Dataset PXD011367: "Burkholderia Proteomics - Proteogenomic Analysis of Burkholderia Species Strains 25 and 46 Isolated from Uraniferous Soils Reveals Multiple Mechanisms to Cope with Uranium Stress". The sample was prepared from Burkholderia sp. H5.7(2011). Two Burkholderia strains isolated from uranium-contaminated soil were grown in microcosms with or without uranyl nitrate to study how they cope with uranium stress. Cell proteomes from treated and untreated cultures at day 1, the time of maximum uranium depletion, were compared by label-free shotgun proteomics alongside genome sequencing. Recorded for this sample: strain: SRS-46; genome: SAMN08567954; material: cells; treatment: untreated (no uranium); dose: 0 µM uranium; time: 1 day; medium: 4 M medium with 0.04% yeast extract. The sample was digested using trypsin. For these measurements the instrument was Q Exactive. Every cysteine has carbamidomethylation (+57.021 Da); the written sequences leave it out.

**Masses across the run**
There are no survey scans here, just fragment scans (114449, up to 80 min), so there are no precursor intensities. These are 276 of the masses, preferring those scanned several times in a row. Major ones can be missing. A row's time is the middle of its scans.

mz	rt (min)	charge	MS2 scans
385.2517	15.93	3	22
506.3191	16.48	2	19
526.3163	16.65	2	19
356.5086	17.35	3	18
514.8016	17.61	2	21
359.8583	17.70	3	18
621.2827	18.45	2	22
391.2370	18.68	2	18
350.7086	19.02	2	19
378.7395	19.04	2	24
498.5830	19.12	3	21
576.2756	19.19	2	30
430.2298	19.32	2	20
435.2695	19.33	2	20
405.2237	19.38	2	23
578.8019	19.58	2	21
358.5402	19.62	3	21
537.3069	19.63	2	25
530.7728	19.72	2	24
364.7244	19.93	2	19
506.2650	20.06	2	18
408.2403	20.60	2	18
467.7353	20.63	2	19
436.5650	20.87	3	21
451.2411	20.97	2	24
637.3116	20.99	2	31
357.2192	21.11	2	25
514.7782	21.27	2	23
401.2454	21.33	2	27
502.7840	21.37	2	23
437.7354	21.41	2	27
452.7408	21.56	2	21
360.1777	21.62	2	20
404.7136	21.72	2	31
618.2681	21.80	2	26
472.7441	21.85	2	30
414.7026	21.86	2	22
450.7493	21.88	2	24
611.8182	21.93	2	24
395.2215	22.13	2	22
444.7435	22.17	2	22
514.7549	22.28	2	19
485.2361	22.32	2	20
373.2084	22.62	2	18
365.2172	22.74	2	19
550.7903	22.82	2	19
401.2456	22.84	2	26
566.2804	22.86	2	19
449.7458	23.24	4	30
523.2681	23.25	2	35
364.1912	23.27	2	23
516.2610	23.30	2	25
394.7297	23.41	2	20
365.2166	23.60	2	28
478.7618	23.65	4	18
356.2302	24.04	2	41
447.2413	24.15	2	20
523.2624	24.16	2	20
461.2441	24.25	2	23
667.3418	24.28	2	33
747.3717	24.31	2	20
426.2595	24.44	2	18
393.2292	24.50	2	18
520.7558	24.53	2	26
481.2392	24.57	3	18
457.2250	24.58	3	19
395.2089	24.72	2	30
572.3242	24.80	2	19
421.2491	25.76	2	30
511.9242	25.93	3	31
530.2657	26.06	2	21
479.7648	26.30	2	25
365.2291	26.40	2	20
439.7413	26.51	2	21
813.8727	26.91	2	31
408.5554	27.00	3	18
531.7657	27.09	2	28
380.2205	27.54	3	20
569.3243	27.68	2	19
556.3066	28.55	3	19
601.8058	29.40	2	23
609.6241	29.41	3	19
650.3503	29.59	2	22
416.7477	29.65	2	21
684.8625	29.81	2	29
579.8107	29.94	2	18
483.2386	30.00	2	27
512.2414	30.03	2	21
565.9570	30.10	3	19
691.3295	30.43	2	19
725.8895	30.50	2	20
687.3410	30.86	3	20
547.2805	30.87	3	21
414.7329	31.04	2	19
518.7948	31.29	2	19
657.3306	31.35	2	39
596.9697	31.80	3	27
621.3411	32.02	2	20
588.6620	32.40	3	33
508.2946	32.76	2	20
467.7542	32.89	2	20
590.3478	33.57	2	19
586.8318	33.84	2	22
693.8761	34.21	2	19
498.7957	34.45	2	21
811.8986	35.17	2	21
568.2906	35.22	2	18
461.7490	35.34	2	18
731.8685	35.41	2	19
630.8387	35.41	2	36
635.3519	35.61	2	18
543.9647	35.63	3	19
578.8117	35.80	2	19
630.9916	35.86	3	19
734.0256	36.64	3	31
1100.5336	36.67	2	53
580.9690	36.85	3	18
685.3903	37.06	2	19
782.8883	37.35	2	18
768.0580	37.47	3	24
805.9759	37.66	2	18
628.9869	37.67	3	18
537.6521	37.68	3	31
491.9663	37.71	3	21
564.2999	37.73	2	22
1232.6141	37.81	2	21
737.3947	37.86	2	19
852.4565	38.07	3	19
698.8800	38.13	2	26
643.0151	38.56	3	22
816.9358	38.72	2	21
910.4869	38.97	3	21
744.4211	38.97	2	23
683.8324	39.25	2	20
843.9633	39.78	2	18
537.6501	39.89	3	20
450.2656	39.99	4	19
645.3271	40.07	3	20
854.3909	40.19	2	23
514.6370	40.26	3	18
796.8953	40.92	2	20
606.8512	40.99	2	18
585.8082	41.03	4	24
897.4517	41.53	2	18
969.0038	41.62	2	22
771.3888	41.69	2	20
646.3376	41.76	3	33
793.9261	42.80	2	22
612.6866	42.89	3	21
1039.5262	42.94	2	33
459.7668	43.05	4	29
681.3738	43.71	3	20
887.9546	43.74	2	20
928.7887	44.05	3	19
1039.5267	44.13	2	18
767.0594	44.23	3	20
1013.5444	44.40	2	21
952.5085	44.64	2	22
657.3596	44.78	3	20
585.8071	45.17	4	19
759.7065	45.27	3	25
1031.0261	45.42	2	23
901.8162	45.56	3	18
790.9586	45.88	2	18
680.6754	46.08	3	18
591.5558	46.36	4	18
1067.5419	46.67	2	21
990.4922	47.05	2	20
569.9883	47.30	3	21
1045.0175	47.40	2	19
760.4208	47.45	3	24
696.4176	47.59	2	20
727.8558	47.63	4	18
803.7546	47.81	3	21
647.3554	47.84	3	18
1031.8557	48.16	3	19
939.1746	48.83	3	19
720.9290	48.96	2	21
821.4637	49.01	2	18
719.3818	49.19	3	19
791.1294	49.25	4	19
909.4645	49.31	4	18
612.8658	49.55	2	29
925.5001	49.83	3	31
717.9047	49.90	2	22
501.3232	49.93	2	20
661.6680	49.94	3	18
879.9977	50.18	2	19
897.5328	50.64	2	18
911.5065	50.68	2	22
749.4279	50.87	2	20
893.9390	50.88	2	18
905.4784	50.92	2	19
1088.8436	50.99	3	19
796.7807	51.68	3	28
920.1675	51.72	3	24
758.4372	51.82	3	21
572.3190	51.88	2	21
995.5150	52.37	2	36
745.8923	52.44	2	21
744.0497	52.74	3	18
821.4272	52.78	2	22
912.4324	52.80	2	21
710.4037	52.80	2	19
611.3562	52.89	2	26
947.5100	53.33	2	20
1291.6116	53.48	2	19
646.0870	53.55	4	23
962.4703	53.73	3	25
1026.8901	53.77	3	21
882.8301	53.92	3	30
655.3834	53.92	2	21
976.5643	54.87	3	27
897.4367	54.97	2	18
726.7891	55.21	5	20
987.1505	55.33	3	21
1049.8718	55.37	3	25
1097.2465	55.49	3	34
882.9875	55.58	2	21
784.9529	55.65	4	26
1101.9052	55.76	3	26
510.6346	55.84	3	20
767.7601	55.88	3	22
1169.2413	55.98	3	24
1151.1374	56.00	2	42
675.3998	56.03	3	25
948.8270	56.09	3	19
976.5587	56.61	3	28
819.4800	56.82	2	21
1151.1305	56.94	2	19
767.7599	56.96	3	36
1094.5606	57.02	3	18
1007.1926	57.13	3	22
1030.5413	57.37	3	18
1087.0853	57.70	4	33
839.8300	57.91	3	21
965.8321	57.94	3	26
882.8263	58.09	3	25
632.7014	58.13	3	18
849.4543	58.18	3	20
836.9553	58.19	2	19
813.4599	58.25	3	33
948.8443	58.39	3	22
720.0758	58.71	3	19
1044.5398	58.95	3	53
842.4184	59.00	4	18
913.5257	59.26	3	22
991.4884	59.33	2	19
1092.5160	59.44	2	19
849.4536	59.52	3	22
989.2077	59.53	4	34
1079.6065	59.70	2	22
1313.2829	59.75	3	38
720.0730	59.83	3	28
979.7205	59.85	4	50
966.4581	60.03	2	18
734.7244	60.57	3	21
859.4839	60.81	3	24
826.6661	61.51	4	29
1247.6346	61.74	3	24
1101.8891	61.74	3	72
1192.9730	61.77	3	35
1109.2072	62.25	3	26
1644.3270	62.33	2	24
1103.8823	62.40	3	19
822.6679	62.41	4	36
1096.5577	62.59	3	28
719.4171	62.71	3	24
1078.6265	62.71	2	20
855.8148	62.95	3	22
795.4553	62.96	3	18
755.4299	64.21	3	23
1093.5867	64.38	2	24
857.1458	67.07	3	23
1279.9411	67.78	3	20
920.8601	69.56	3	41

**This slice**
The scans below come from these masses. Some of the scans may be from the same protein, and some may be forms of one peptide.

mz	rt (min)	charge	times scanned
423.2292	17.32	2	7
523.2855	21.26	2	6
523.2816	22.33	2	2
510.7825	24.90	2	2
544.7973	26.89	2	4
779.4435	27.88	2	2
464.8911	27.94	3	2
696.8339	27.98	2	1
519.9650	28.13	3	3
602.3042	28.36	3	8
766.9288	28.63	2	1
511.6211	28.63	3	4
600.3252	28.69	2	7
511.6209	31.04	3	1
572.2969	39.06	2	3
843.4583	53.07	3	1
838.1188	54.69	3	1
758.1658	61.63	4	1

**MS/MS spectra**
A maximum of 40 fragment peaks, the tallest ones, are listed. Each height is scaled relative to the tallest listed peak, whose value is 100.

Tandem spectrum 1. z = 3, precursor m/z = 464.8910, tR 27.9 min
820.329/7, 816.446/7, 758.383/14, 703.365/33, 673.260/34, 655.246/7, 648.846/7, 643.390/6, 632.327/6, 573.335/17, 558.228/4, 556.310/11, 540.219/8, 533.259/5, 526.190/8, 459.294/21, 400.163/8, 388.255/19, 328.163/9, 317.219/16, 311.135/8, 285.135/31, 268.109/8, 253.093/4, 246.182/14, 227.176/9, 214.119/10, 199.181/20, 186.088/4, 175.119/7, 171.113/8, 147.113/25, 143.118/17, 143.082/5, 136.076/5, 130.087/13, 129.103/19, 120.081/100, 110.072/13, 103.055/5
Best candidate: FHDGTDFNAAAVK
Certainty: 99%
Could also be: none
Matched peaks:
  147.11 y1
  246.18 y2
  317.22 y3
  388.26 y4
  459.29 y5
  573.34 y6
  285.14 b2
  400.16 b3
  558.23 b5
  673.26 b6
  820.33 b7
  129.10 y1-H2O
  130.09 y1-NH3
  556.31 y6-NH3
  540.22 b5-H2O
  655.25 b6-H2O
  143.08 AA internal
  143.12 AV-CO internal
  171.11 AV internal
  186.09 NA internal
  214.12 AAA internal
  253.09 HD internal
  328.16 NAAA internal
  110.07 immonium H
  120.08 immonium F

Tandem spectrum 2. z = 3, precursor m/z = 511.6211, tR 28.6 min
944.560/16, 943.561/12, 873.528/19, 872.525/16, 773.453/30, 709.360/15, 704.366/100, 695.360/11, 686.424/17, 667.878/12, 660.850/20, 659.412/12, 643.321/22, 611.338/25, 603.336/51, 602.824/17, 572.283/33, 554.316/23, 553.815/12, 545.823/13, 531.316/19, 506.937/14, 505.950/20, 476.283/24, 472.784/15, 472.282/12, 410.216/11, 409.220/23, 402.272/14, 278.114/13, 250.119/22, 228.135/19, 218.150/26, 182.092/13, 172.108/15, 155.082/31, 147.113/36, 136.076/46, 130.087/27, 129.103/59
Best candidate: QALNYAVNKEALAK
Certainty: 99%
Could also be: none
Matched peaks:
  147.11 y1
  218.15 y2
  402.27 y4
  531.32 y5
  659.41 y6
  773.45 y7
  872.53 y8
  943.56 y9
  472.28 y9(2+)
  553.82 y10(2+)
  129.10 y1-H2O
  130.09 y1-NH3
  182.09 b2-H2O
  409.22 b4-H2O
  572.28 b5-H2O
  643.32 b6-H2O
  172.11 a2
  505.95 precursor-NH3(3+)
  228.14 LN internal
  250.12 NY-CO internal
  278.11 NY internal
  136.08 immonium Y

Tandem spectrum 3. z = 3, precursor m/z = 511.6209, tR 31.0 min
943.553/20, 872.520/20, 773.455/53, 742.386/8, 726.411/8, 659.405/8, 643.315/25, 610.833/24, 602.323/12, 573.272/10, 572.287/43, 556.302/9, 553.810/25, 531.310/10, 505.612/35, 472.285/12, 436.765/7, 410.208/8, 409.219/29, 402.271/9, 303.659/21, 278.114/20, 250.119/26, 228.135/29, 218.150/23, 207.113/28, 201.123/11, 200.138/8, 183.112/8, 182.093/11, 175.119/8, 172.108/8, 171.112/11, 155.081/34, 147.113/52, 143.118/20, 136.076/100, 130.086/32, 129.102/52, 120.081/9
The same precursor as scan 2, but 2 min later. The peaks in common include that scan's y4, y5, y6, y7, y8, y9, y9(2+) and y10(2+).
Best candidate: QALNYAVNKEALAK
Certainty: 99%
Could also be: none
Matched peaks:
  147.11 y1
  218.15 y2
  402.27 y4
  531.31 y5
  659.41 y6
  773.46 y7
  872.52 y8
  436.77 y8(2+)
  943.55 y9
  472.29 y9(2+)
  553.81 y10(2+)
  610.83 y11(2+)
  129.10 y1-H2O
  130.09 y1-NH3
  200.14 y2-H2O
  201.12 y2-NH3
  602.32 y11-NH3(2+)
  182.09 b2-H2O
  409.22 b4-H2O
  410.21 b4-NH3
  572.29 b5-H2O
  573.27 b5-NH3
  643.32 b6-H2O
  742.39 b7-H2O
  172.11 a2
  505.61 precursor-H2O(3+)
  143.12 AV-CO internal
  171.11 AV internal
  228.14 LN internal
  250.12 NY-CO internal
  278.11 NY internal
  136.08 immonium Y

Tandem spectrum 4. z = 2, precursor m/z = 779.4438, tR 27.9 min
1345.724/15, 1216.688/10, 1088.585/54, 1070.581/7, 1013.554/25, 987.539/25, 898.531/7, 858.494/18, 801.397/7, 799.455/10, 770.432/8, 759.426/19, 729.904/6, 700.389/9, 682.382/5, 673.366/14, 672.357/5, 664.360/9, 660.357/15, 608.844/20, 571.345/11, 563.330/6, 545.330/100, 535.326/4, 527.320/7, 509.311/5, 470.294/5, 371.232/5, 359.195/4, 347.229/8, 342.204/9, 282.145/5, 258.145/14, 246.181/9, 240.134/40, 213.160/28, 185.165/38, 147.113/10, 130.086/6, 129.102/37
Best candidate: VIEKTEVVDPTTVK
Certainty: 99%
Could also be: none
Matched peaks:
  147.11 y1
  246.18 y2
  347.23 y3
  545.33 y5
  660.36 y6
  759.43 y7
  858.49 y8
  987.54 y9
  1088.59 y10
  1216.69 y11
  608.84 y11(2+)
  1345.72 y12
  673.37 y12(2+)
  729.90 y13(2+)
  213.16 b2
  342.20 b3
  470.29 b4
  571.35 b5
  700.39 b6
  799.46 b7
  898.53 b8
  1013.55 b9
  129.10 y1-H2O
  130.09 y1-NH3
  527.32 y5-H2O
  1070.58 y10-H2O
  664.36 y12-H2O(2+)
  682.38 b6-H2O
  185.17 a2
  770.43 precursor-H2O(2+)
  240.13 EK-H2O internal
  258.15 EK internal
  359.20 EKT internal
  371.23 IEK internal

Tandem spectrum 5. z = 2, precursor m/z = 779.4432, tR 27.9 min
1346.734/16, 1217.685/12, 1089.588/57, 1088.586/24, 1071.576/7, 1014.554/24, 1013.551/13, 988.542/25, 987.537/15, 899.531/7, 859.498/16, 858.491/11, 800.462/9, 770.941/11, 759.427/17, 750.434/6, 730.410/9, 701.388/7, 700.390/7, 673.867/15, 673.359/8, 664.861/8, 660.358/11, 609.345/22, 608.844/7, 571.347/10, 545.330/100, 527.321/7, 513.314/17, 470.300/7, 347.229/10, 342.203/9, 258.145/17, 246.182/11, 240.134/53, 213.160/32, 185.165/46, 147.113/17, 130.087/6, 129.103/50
The same precursor as scan 4 and at about the same time. The peaks in common include scan 4's y5, y6, y7, y8, y9, y10, y11(2+) and y12(2+).
Best candidate: VIEKTEVVDPTTVK
Certainty: 99%
Could also be: none
Matched peaks:
  147.11 y1
  246.18 y2
  347.23 y3
  545.33 y5
  660.36 y6
  759.43 y7
  858.49 y8
  987.54 y9
  1088.59 y10
  608.84 y11(2+)
  673.36 y12(2+)
  213.16 b2
  342.20 b3
  470.30 b4
  571.35 b5
  700.39 b6
  1013.55 b9
  129.10 y1-H2O
  130.09 y1-NH3
  527.32 y5-H2O
  185.17 a2
  240.13 EK-H2O internal
  258.15 EK internal

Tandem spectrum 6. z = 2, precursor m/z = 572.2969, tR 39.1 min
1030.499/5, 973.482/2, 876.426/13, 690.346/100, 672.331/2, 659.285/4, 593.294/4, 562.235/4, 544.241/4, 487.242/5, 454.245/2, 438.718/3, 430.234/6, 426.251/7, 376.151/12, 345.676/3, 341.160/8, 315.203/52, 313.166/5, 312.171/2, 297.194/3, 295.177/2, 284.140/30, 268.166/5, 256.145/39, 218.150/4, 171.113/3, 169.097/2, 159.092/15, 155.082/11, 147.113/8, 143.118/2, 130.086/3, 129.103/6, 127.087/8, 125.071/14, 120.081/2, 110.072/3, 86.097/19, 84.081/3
Best candidate: LGPWPYDPAK
Certainty: 99%
Could also be: none
Matched peaks:
  147.11 y1
  218.15 y2
  315.20 y3
  430.23 y4
  593.29 y5
  690.35 y6
  345.68 y6(2+)
  876.43 y7
  438.72 y7(2+)
  973.48 y8
  487.24 y8(2+)
  1030.50 y9
  171.11 b2
  268.17 b3
  454.25 b4
  129.10 y1-H2O
  130.09 y1-NH3
  297.19 y3-H2O
  672.33 y6-H2O
  143.12 a2
  426.25 a4
  127.09 GP-CO internal
  155.08 GP internal
  169.10 PA internal
  256.15 PW-CO internal
  284.14 PW internal
  341.16 GPW internal
  376.15 PYD internal
  544.24 PYDPA internal
  659.29 PWPYD internal
  84.08 immonium K-NH3
  86.10 immonium L/I
  159.09 immonium W

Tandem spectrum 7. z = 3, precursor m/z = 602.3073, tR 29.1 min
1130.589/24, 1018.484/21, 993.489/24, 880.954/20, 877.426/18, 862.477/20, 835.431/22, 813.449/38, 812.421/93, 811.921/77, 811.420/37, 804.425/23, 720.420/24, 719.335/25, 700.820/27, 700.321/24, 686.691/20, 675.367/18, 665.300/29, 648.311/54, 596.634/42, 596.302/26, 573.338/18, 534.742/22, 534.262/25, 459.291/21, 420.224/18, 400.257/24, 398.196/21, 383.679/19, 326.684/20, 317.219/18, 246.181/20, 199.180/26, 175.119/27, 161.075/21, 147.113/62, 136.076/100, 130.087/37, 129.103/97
Against scan 1, this peptide measures about 412.25 Da heavier. Shared peaks include scan 1's y1, y2, y3, y5 and y6.
Best candidate: QGVKFHDGTDFNAAAVK
Certainty: 90%
Could also be: none
Matched peaks:
  147.11 y1
  246.18 y2
  317.22 y3
  459.29 y5
  573.34 y6
  835.43 y8
  129.10 y1-H2O
  130.09 y1-NH3
  398.20 b7-NH3(2+)
  534.74 b10-NH3(2+)
  665.30 b12-NH3(2+)
  700.32 b13-H2O(2+)
  700.82 b13-NH3(2+)
  596.30 precursor-H2O(3+)
  596.63 precursor-NH3(3+)

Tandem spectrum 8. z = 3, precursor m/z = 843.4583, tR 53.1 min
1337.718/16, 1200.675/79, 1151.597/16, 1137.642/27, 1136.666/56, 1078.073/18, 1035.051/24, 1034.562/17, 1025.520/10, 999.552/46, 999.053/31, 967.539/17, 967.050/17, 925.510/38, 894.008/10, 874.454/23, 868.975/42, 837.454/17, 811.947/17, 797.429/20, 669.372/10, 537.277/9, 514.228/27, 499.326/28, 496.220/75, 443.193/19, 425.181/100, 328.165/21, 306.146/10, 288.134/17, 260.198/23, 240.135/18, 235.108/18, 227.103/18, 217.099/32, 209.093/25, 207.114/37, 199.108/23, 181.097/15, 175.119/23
Best candidate: EPFSAFINTLAHPSAVM(ox)ISPAALK
Certainty: 90%
Could also be: none
Matched peaks:
  260.20 y2
  499.33 y5
  1200.68 y12
  1337.72 y13
  669.37 y13(2+)
  811.95 y16(2+)
  868.98 y17(2+)
  925.51 y18(2+)
  999.05 y19(2+)
  1034.56 y20(2+)
  1078.07 y21(2+)
  1151.60 y22(2+)
  227.10 b2
  999.55 y10-NH3
  1136.67 y12-CH4SO
  967.05 y19-CH4SO(2+)
  209.09 b2-H2O
  443.19 b4-H2O
  514.23 b5-H2O
  199.11 a2
  837.45 precursor-H2O(3+)
  207.11 FS-CO internal
  235.11 FS internal
  240.14 PAA internal
  288.13 FSA-H2O internal
  306.15 FSA internal

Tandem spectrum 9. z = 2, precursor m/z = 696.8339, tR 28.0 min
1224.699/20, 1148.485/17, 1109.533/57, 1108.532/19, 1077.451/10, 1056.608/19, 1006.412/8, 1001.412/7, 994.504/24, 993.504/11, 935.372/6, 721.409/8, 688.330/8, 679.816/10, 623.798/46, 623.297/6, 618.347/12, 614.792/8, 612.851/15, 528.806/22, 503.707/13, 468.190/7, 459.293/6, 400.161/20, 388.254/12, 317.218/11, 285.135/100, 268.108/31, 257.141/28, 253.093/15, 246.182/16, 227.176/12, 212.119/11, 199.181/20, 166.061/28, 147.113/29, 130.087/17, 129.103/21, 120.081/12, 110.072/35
The same neutral mass as scan 1, in a different charge state and at about the same time. Shared peaks include scan 1's b2, b3, y1, y2, y3, y4 and y5.
Best candidate: FHDGTDFNAAAVK
Certainty: 99%
Could also be: none
Matched peaks:
  147.11 y1
  246.18 y2
  317.22 y3
  388.25 y4
  459.29 y5
  993.50 y10
  1108.53 y11
  623.30 y12(2+)
  285.14 b2
  400.16 b3
  129.10 y1-H2O
  130.09 y1-NH3
  257.14 a2
  253.09 HD internal
  110.07 immonium H
  120.08 immonium F

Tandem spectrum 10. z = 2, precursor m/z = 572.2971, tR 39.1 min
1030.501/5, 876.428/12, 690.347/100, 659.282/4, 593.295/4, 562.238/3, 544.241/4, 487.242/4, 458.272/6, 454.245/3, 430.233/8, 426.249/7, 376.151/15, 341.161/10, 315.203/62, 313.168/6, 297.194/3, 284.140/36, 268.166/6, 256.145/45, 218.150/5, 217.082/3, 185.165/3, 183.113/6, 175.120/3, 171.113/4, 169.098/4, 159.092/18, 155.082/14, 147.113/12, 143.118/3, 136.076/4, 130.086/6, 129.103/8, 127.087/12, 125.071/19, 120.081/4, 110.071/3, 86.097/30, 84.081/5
The same precursor as scan 6 and at about the same time. Recurring here: that scan's y2, y3, y4, y5, y6, y7, y8(2+) and y9.
Best candidate: LGPWPYDPAK
Certainty: 99%
Could also be: none
Matched peaks:
  147.11 y1
  218.15 y2
  315.20 y3
  430.23 y4
  593.30 y5
  690.35 y6
  876.43 y7
  487.24 y8(2+)
  1030.50 y9
  171.11 b2
  268.17 b3
  454.25 b4
  129.10 y1-H2O
  130.09 y1-NH3
  297.19 y3-H2O
  143.12 a2
  426.25 a4
  127.09 GP-CO internal
  155.08 GP internal
  169.10 PA internal
  256.15 PW-CO internal
  284.14 PW internal
  341.16 GPW internal
  376.15 PYD internal
  544.24 PYDPA internal
  659.28 PWPYD internal
  84.08 immonium K-NH3
  86.10 immonium L/I
  136.08 immonium Y
  159.09 immonium W

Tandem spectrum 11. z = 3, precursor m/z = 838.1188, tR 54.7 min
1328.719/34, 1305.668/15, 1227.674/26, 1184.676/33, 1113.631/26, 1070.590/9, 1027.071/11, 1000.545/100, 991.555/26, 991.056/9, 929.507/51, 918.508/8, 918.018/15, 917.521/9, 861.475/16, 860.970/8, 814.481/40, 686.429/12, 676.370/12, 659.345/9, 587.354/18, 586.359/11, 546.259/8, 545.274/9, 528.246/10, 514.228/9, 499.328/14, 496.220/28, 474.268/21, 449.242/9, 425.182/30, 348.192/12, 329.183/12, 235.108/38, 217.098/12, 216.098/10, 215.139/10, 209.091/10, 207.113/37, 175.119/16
Compared with scan 8, the neutral mass is about 16.02 Da lighter. Shared peaks include scan 8's y5. Moved by the same mass, divided by the ion's charge: scan 8's y12 to 1184.68, y18(2+) to 917.52, y19(2+) to 991.06.
Best candidate: EPFSAFINTLAHPSAVMISPAALK
Certainty: 90%
Could also be: none
Matched peaks:
  499.33 y5
  586.36 y6
  1184.68 y12
  917.52 y18(2+)
  991.06 y19(2+)
  1070.59 y11-NH3
  209.09 b2-H2O
  514.23 b5-H2O
  918.02 y18(2+) iso1

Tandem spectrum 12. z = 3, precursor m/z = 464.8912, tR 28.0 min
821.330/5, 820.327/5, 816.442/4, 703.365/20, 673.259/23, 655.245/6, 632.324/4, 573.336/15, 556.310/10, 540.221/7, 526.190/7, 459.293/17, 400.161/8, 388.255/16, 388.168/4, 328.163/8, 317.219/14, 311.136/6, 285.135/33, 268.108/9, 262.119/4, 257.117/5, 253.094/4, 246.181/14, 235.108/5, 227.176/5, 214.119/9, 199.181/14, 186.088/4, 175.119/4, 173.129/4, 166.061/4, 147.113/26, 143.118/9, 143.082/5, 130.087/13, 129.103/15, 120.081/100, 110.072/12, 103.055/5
The same precursor as scan 1 and at about the same time. Shared peaks include that scan's b6, b7, y1, y2, y3, y4, y5 and y6.
Best candidate: FHDGTDFNAAAVK
Certainty: 99%
Could also be: none
Matched peaks:
  147.11 y1
  246.18 y2
  317.22 y3
  388.26 y4
  459.29 y5
  573.34 y6
  285.14 b2
  400.16 b3
  673.26 b6
  820.33 b7
  129.10 y1-H2O
  130.09 y1-NH3
  556.31 y6-NH3
  540.22 b5-H2O
  655.25 b6-H2O
  143.08 AA internal
  186.09 NA internal
  214.12 AAA internal
  253.09 HD internal
  262.12 FN internal
  328.16 NAAA internal
  110.07 immonium H
  120.08 immonium F
  821.33 b7 iso1

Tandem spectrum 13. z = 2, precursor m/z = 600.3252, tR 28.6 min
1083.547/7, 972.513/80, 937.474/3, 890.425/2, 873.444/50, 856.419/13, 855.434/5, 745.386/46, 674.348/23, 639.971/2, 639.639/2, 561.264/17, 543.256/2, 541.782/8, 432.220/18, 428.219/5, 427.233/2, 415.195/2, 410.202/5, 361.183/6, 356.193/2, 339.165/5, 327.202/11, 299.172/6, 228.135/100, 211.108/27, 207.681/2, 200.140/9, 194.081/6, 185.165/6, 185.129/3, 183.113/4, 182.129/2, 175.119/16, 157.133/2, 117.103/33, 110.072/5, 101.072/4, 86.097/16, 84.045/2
Best candidate: VQVQALEAGER
Certainty: 99%
Could also be: none
Matched peaks:
  175.12 y1
  361.18 y3
  432.22 y4
  561.26 y5
  674.35 y6
  745.39 y7
  873.44 y8
  972.51 y9
  228.14 b2
  327.20 b3
  415.20 y4-NH3
  543.26 y5-H2O
  855.43 y8-H2O
  856.42 y8-NH3
  428.22 y8-H2O(2+)
  1083.55 y10-NH3
  541.78 y10-H2O(2+)
  211.11 b2-NH3
  200.14 a2
  157.13 AL-CO internal
  185.13 AL internal
  299.17 VQA internal
  356.19 QVQ internal
  427.23 QVQA internal
  84.05 immonium E-H2O
  86.10 immonium L/I
  101.07 immonium Q

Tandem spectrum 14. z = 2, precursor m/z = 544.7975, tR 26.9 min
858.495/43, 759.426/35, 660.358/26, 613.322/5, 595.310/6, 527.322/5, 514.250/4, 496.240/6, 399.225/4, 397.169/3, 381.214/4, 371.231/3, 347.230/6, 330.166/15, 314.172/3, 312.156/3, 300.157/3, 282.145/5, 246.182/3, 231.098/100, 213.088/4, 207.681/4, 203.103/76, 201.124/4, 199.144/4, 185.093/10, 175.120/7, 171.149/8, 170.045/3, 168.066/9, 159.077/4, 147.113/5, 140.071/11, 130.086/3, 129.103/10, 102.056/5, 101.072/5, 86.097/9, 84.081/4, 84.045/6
Relative to scan 5, the neutral mass is about 469.29 Da lighter. Shared peaks include that scan's y1, y2, y3, y6, y7 and y8. Shifted by that mass: scan 5's b6 to 231.10 (b2 here).
Best candidate: TEVVDPTTVK
Certainty: 99%
Could also be: none
Matched peaks:
  147.11 y1
  246.18 y2
  347.23 y3
  660.36 y6
  759.43 y7
  858.50 y8
  231.10 b2
  330.17 b3
  129.10 y1-H2O
  130.09 y1-NH3
  527.32 y5-H2O
  213.09 b2-H2O
  312.16 b3-H2O
  203.10 a2
  171.15 VV-CO internal
  199.14 VV internal
  201.12 TV internal
  282.15 PTT-H2O internal
  300.16 PTT internal
  314.17 VVD internal
  399.23 PTTV internal
  84.05 immonium E-H2O
  84.08 immonium K-NH3
  102.06 immonium E

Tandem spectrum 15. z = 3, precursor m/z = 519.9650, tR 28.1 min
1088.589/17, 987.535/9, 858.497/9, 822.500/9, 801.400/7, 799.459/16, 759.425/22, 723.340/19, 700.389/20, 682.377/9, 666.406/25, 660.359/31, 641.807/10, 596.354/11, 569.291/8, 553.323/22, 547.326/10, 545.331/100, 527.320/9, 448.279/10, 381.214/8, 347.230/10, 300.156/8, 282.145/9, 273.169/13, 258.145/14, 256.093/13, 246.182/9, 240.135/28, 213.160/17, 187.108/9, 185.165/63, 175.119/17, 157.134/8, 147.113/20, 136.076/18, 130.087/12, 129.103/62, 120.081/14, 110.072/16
Same neutral mass as scan 4, in a different charge state and at about the same time. Shared peaks include scan 4's y2, y3, y5, y6, y7, y8, y9 and y10.
Best candidate: VIEKTEVVDPTTVK
Certainty: 99%
Could also be: none
Matched peaks:
  147.11 y1
  246.18 y2
  347.23 y3
  448.28 y4
  545.33 y5
  273.17 y5(2+)
  660.36 y6
  759.43 y7
  858.50 y8
  987.54 y9
  1088.59 y10
  213.16 b2
  700.39 b6
  799.46 b7
  129.10 y1-H2O
  130.09 y1-NH3
  527.32 y5-H2O
  682.38 b6-H2O
  185.17 a2
  240.14 EK-H2O internal
  258.15 EK internal
  282.15 PTT-H2O internal
  300.16 PTT internal

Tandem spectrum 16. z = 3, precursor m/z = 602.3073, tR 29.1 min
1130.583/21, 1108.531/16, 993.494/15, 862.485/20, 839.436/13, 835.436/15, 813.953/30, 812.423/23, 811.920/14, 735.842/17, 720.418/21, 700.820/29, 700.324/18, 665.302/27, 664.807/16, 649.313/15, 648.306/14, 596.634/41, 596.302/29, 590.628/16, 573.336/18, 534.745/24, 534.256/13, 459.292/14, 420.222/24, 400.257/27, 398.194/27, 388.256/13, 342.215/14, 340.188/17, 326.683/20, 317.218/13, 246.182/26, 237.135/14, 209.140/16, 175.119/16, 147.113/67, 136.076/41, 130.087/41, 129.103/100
The same precursor as scan 7 and at about the same time. The peaks in common include scan 7's y1, y2, y3, y5, y6 and y8.
Best candidate: QGVKFHDGTDFNAAAVK
Certainty: 99%
Could also be: none
Matched peaks:
  147.11 y1
  246.18 y2
  317.22 y3
  388.26 y4
  459.29 y5
  573.34 y6
  835.44 y8
  993.49 y10
  1108.53 y11
  129.10 y1-H2O
  130.09 y1-NH3
  340.19 b6-H2O(2+)
  398.19 b7-NH3(2+)
  534.75 b10-NH3(2+)
  664.81 b12-H2O(2+)
  665.30 b12-NH3(2+)
  700.32 b13-H2O(2+)
  700.82 b13-NH3(2+)
  735.84 b14-H2O(2+)
  596.30 precursor-H2O(3+)
  596.63 precursor-NH3(3+)

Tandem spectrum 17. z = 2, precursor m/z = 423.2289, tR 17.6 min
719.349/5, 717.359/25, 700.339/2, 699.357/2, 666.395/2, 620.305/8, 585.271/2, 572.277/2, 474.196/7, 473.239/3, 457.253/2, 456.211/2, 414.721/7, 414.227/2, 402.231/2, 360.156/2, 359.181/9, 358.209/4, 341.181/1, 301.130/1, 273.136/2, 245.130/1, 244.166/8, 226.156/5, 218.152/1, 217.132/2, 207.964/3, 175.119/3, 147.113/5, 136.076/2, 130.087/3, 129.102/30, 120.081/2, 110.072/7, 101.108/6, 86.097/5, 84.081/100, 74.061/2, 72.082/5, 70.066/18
Best candidate: KPFDNPK
Certainty: 99%
Could also be: none
Matched peaks:
  147.11 y1
  244.17 y2
  358.21 y3
  473.24 y4
  620.31 y5
  717.36 y6
  359.18 y6(2+)
  226.16 b2
  129.10 y1-H2O
  130.09 y1-NH3
  341.18 y3-NH3
  456.21 y4-NH3
  700.34 y6-NH3
  585.27 b5-NH3
  101.11 a1
  414.23 precursor-H2O(2+)
  414.72 precursor-NH3(2+)
  360.16 PFD internal
  474.20 PFDN internal
  70.07 immonium P
  84.08 immonium K-NH3
  120.08 immonium F

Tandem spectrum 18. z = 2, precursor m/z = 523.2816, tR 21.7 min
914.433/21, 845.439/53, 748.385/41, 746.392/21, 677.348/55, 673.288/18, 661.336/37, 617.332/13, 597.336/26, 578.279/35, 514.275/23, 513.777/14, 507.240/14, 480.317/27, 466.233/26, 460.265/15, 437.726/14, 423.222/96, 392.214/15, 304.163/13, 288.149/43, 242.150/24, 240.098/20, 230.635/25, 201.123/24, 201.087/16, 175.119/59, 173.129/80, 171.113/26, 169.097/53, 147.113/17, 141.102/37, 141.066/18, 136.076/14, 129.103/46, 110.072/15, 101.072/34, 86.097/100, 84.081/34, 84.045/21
Best candidate: TVPAVADSSAK
Certainty: 99%
Could also be: none
Matched peaks:
  147.11 y1
  392.21 y4
  507.24 y5
  578.28 y6
  677.35 y7
  748.39 y8
  845.44 y9
  423.22 y9(2+)
  201.12 b2
  129.10 y1-H2O
  173.13 a2
  514.28 precursor-H2O(2+)
  242.15 AVA internal
  84.08 immonium K-NH3

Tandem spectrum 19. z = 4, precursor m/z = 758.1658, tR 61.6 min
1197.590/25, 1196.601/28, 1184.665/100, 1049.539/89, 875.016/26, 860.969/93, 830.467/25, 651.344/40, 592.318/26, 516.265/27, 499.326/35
Best candidate: FTLREPFSAFINTLAHPSAVMISPAALK
Certainty: 60%
Could also be: none of these (40%)
Matched peaks:
  499.33 y5
  830.47 y8
  1184.67 y12
  860.97 y17(2+)
  1049.54 b9
  1196.60 b10
  516.27 b9-H2O(2+)

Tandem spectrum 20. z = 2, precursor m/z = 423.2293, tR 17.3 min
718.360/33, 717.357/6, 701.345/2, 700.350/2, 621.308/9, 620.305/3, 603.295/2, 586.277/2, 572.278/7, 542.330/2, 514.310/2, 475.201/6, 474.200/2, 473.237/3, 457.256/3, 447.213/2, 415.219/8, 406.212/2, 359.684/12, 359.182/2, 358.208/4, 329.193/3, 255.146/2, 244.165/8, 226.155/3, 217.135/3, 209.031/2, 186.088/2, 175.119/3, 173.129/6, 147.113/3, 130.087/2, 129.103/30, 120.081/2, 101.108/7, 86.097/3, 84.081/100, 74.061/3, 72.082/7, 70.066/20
Same precursor as scan 17 and at about the same time. Shared peaks include scan 17's b2, y1, y2, y3, y4, y5, y6 and y6(2+).
Best candidate: KPFDNPK
Certainty: 95%
Could also be: none
Matched peaks:
  147.11 y1
  244.17 y2
  358.21 y3
  473.24 y4
  620.31 y5
  717.36 y6
  359.18 y6(2+)
  226.16 b2
  129.10 y1-H2O
  130.09 y1-NH3
  101.11 a1
  70.07 immonium P
  84.08 immonium K-NH3
  120.08 immonium F

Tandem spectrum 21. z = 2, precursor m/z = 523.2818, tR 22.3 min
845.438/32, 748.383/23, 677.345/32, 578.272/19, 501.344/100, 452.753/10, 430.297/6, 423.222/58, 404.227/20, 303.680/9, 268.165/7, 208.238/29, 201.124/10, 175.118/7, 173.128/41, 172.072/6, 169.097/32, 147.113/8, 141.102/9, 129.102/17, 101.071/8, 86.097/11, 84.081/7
Same precursor as scan 18. Recurring here: scan 18's b2, y1, y7, y8, y9 and y9(2+).
Best candidate: TVPAVADSSAK
Certainty: 99%
Could also be: none
Matched peaks:
  147.11 y1
  677.35 y7
  748.38 y8
  845.44 y9
  423.22 y9(2+)
  201.12 b2
  129.10 y1-H2O
  173.13 a2
  141.10 PA-CO internal
  169.10 PA internal
  268.17 VPA internal
  84.08 immonium K-NH3

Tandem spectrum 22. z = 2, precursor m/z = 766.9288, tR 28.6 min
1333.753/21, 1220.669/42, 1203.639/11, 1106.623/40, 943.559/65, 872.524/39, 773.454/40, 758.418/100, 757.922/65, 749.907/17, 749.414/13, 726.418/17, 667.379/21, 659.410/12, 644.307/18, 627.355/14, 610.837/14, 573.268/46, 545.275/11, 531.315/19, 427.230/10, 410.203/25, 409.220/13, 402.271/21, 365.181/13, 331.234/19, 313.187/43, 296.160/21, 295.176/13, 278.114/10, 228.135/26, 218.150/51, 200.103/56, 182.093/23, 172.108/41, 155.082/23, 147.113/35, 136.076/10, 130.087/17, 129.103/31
The same neutral mass as scan 2, in a different charge state and at about the same time. Shared peaks include that scan's y1, y2, y4, y5, y6, y7, y8 and y9.
Best candidate: QALNYAVNKEALAK
Certainty: 99%
Could also be: none
Matched peaks:
  147.11 y1
  218.15 y2
  331.23 y3
  402.27 y4
  531.32 y5
  659.41 y6
  773.45 y7
  872.52 y8
  943.56 y9
  1106.62 y10
  1220.67 y11
  610.84 y11(2+)
  1333.75 y12
  667.38 y12(2+)
  200.10 b2
  313.19 b3
  427.23 b4
  129.10 y1-H2O
  130.09 y1-NH3
  1203.64 y11-NH3
  182.09 b2-H2O
  295.18 b3-H2O
  296.16 b3-NH3
  409.22 b4-H2O
  410.20 b4-NH3
  573.27 b5-NH3
  644.31 b6-NH3
  172.11 a2
  757.92 precursor-H2O(2+)
  758.42 precursor-NH3(2+)
  228.14 LN internal
  278.11 NY internal
  136.08 immonium Y

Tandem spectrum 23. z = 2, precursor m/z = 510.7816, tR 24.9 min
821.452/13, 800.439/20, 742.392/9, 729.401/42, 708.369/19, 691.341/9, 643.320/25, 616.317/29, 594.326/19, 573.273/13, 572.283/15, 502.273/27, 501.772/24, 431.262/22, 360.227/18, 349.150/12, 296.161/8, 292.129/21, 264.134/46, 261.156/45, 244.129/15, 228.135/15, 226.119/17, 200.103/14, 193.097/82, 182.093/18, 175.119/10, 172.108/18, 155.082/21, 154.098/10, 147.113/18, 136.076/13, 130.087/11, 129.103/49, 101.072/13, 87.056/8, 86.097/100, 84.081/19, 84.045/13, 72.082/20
Against scan 3, this peptide measures about 512.29 Da lighter. Recurring here: that scan's y1. Moved by the same mass: that scan's y7 to 261.16 (y2 here), y8 to 360.23 (y3 here), y9 to 431.26 (y4 here).
Best candidate: QALNYAVNK
Certainty: 99%
Could also be: none
Matched peaks:
  147.11 y1
  261.16 y2
  360.23 y3
  431.26 y4
  594.33 y5
  708.37 y6
  821.45 y7
  200.10 b2
  129.10 y1-H2O
  130.09 y1-NH3
  244.13 y2-NH3
  691.34 y6-NH3
  182.09 b2-H2O
  296.16 b3-NH3
  572.28 b5-H2O
  573.27 b5-NH3
  643.32 b6-H2O
  742.39 b7-H2O
  101.07 a1
  172.11 a2
  501.77 precursor-H2O(2+)
  228.14 LN internal
  349.15 NYA internal
  72.08 immonium V
  84.05 immonium Q-NH3
  84.08 immonium K-NH3
  86.10 immonium L/I
  87.06 immonium N
  136.08 immonium Y
  502.27 precursor-H2O(2+) iso1

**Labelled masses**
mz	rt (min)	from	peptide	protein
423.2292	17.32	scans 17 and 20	KPFDNPK	Glutathione-binding protein GsiB (A0AA88YXM1)
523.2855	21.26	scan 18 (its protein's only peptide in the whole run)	TVPAVADSSAK	Cytochrome C (A0A103RG64) (rests on one peptide)
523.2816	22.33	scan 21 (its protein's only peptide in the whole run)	TVPAVADSSAK	Cytochrome C (A0A103RG64) (rests on one peptide)
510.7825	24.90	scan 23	QALNYAVNK	Glutathione-binding protein GsiB (A0AA88YXM1)
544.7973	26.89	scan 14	TEVVDPTTVK	Glutathione-binding protein GsiB (A0AA88YXM1)
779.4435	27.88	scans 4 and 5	VIEKTEVVDPTTVK	Glutathione-binding protein GsiB (A0AA88YXM1)
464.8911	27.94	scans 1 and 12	FHDGTDFNAAAVK	Glutathione-binding protein GsiB (A0AA88YXM1)
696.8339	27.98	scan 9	FHDGTDFNAAAVK	Glutathione-binding protein GsiB (A0AA88YXM1)
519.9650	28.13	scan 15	VIEKTEVVDPTTVK	Glutathione-binding protein GsiB (A0AA88YXM1)
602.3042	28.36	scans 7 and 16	QGVKFHDGTDFNAAAVK	a variant or close relative of Glutathione-binding protein GsiB (A0AA88YXM1)
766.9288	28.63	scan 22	QALNYAVNKEALAK	Glutathione-binding protein GsiB (A0AA88YXM1)
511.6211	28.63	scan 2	QALNYAVNKEALAK	Glutathione-binding protein GsiB (A0AA88YXM1)
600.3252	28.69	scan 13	VQVQALEAGER	Glutathione-binding protein GsiB (A0AA88YXM1)
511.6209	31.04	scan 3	QALNYAVNKEALAK	Glutathione-binding protein GsiB (A0AA88YXM1)
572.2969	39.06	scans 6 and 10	LGPWPYDPAK	a variant or close relative of Glutathione-binding protein GsiB (A0AA88YXM1)
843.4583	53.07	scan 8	EPFSAFINTLAHPSAVM(ox)ISPAALK	Glutathione-binding protein GsiB (A0AA88YXM1)
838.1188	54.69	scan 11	EPFSAFINTLAHPSAVMISPAALK	Glutathione-binding protein GsiB (A0AA88YXM1)
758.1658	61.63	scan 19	FTLREPFSAFINTLAHPSAVMISPAALK (uncertain)	a variant or close relative of Glutathione-binding protein GsiB (A0AA88YXM1), if the peptide is right

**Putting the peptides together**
- Scans 1, 2, 3, 4, 5, 6, 7, 8, 9, 10, 11, 12, 13, 14, 15, 16, 17, 20, 22 and 23: 10 peptides of Glutathione-binding protein GsiB (DM43_1087, A0AA88YXM1, Burkholderia cepacia) or of its close relatives. Scan 19 may belong here too.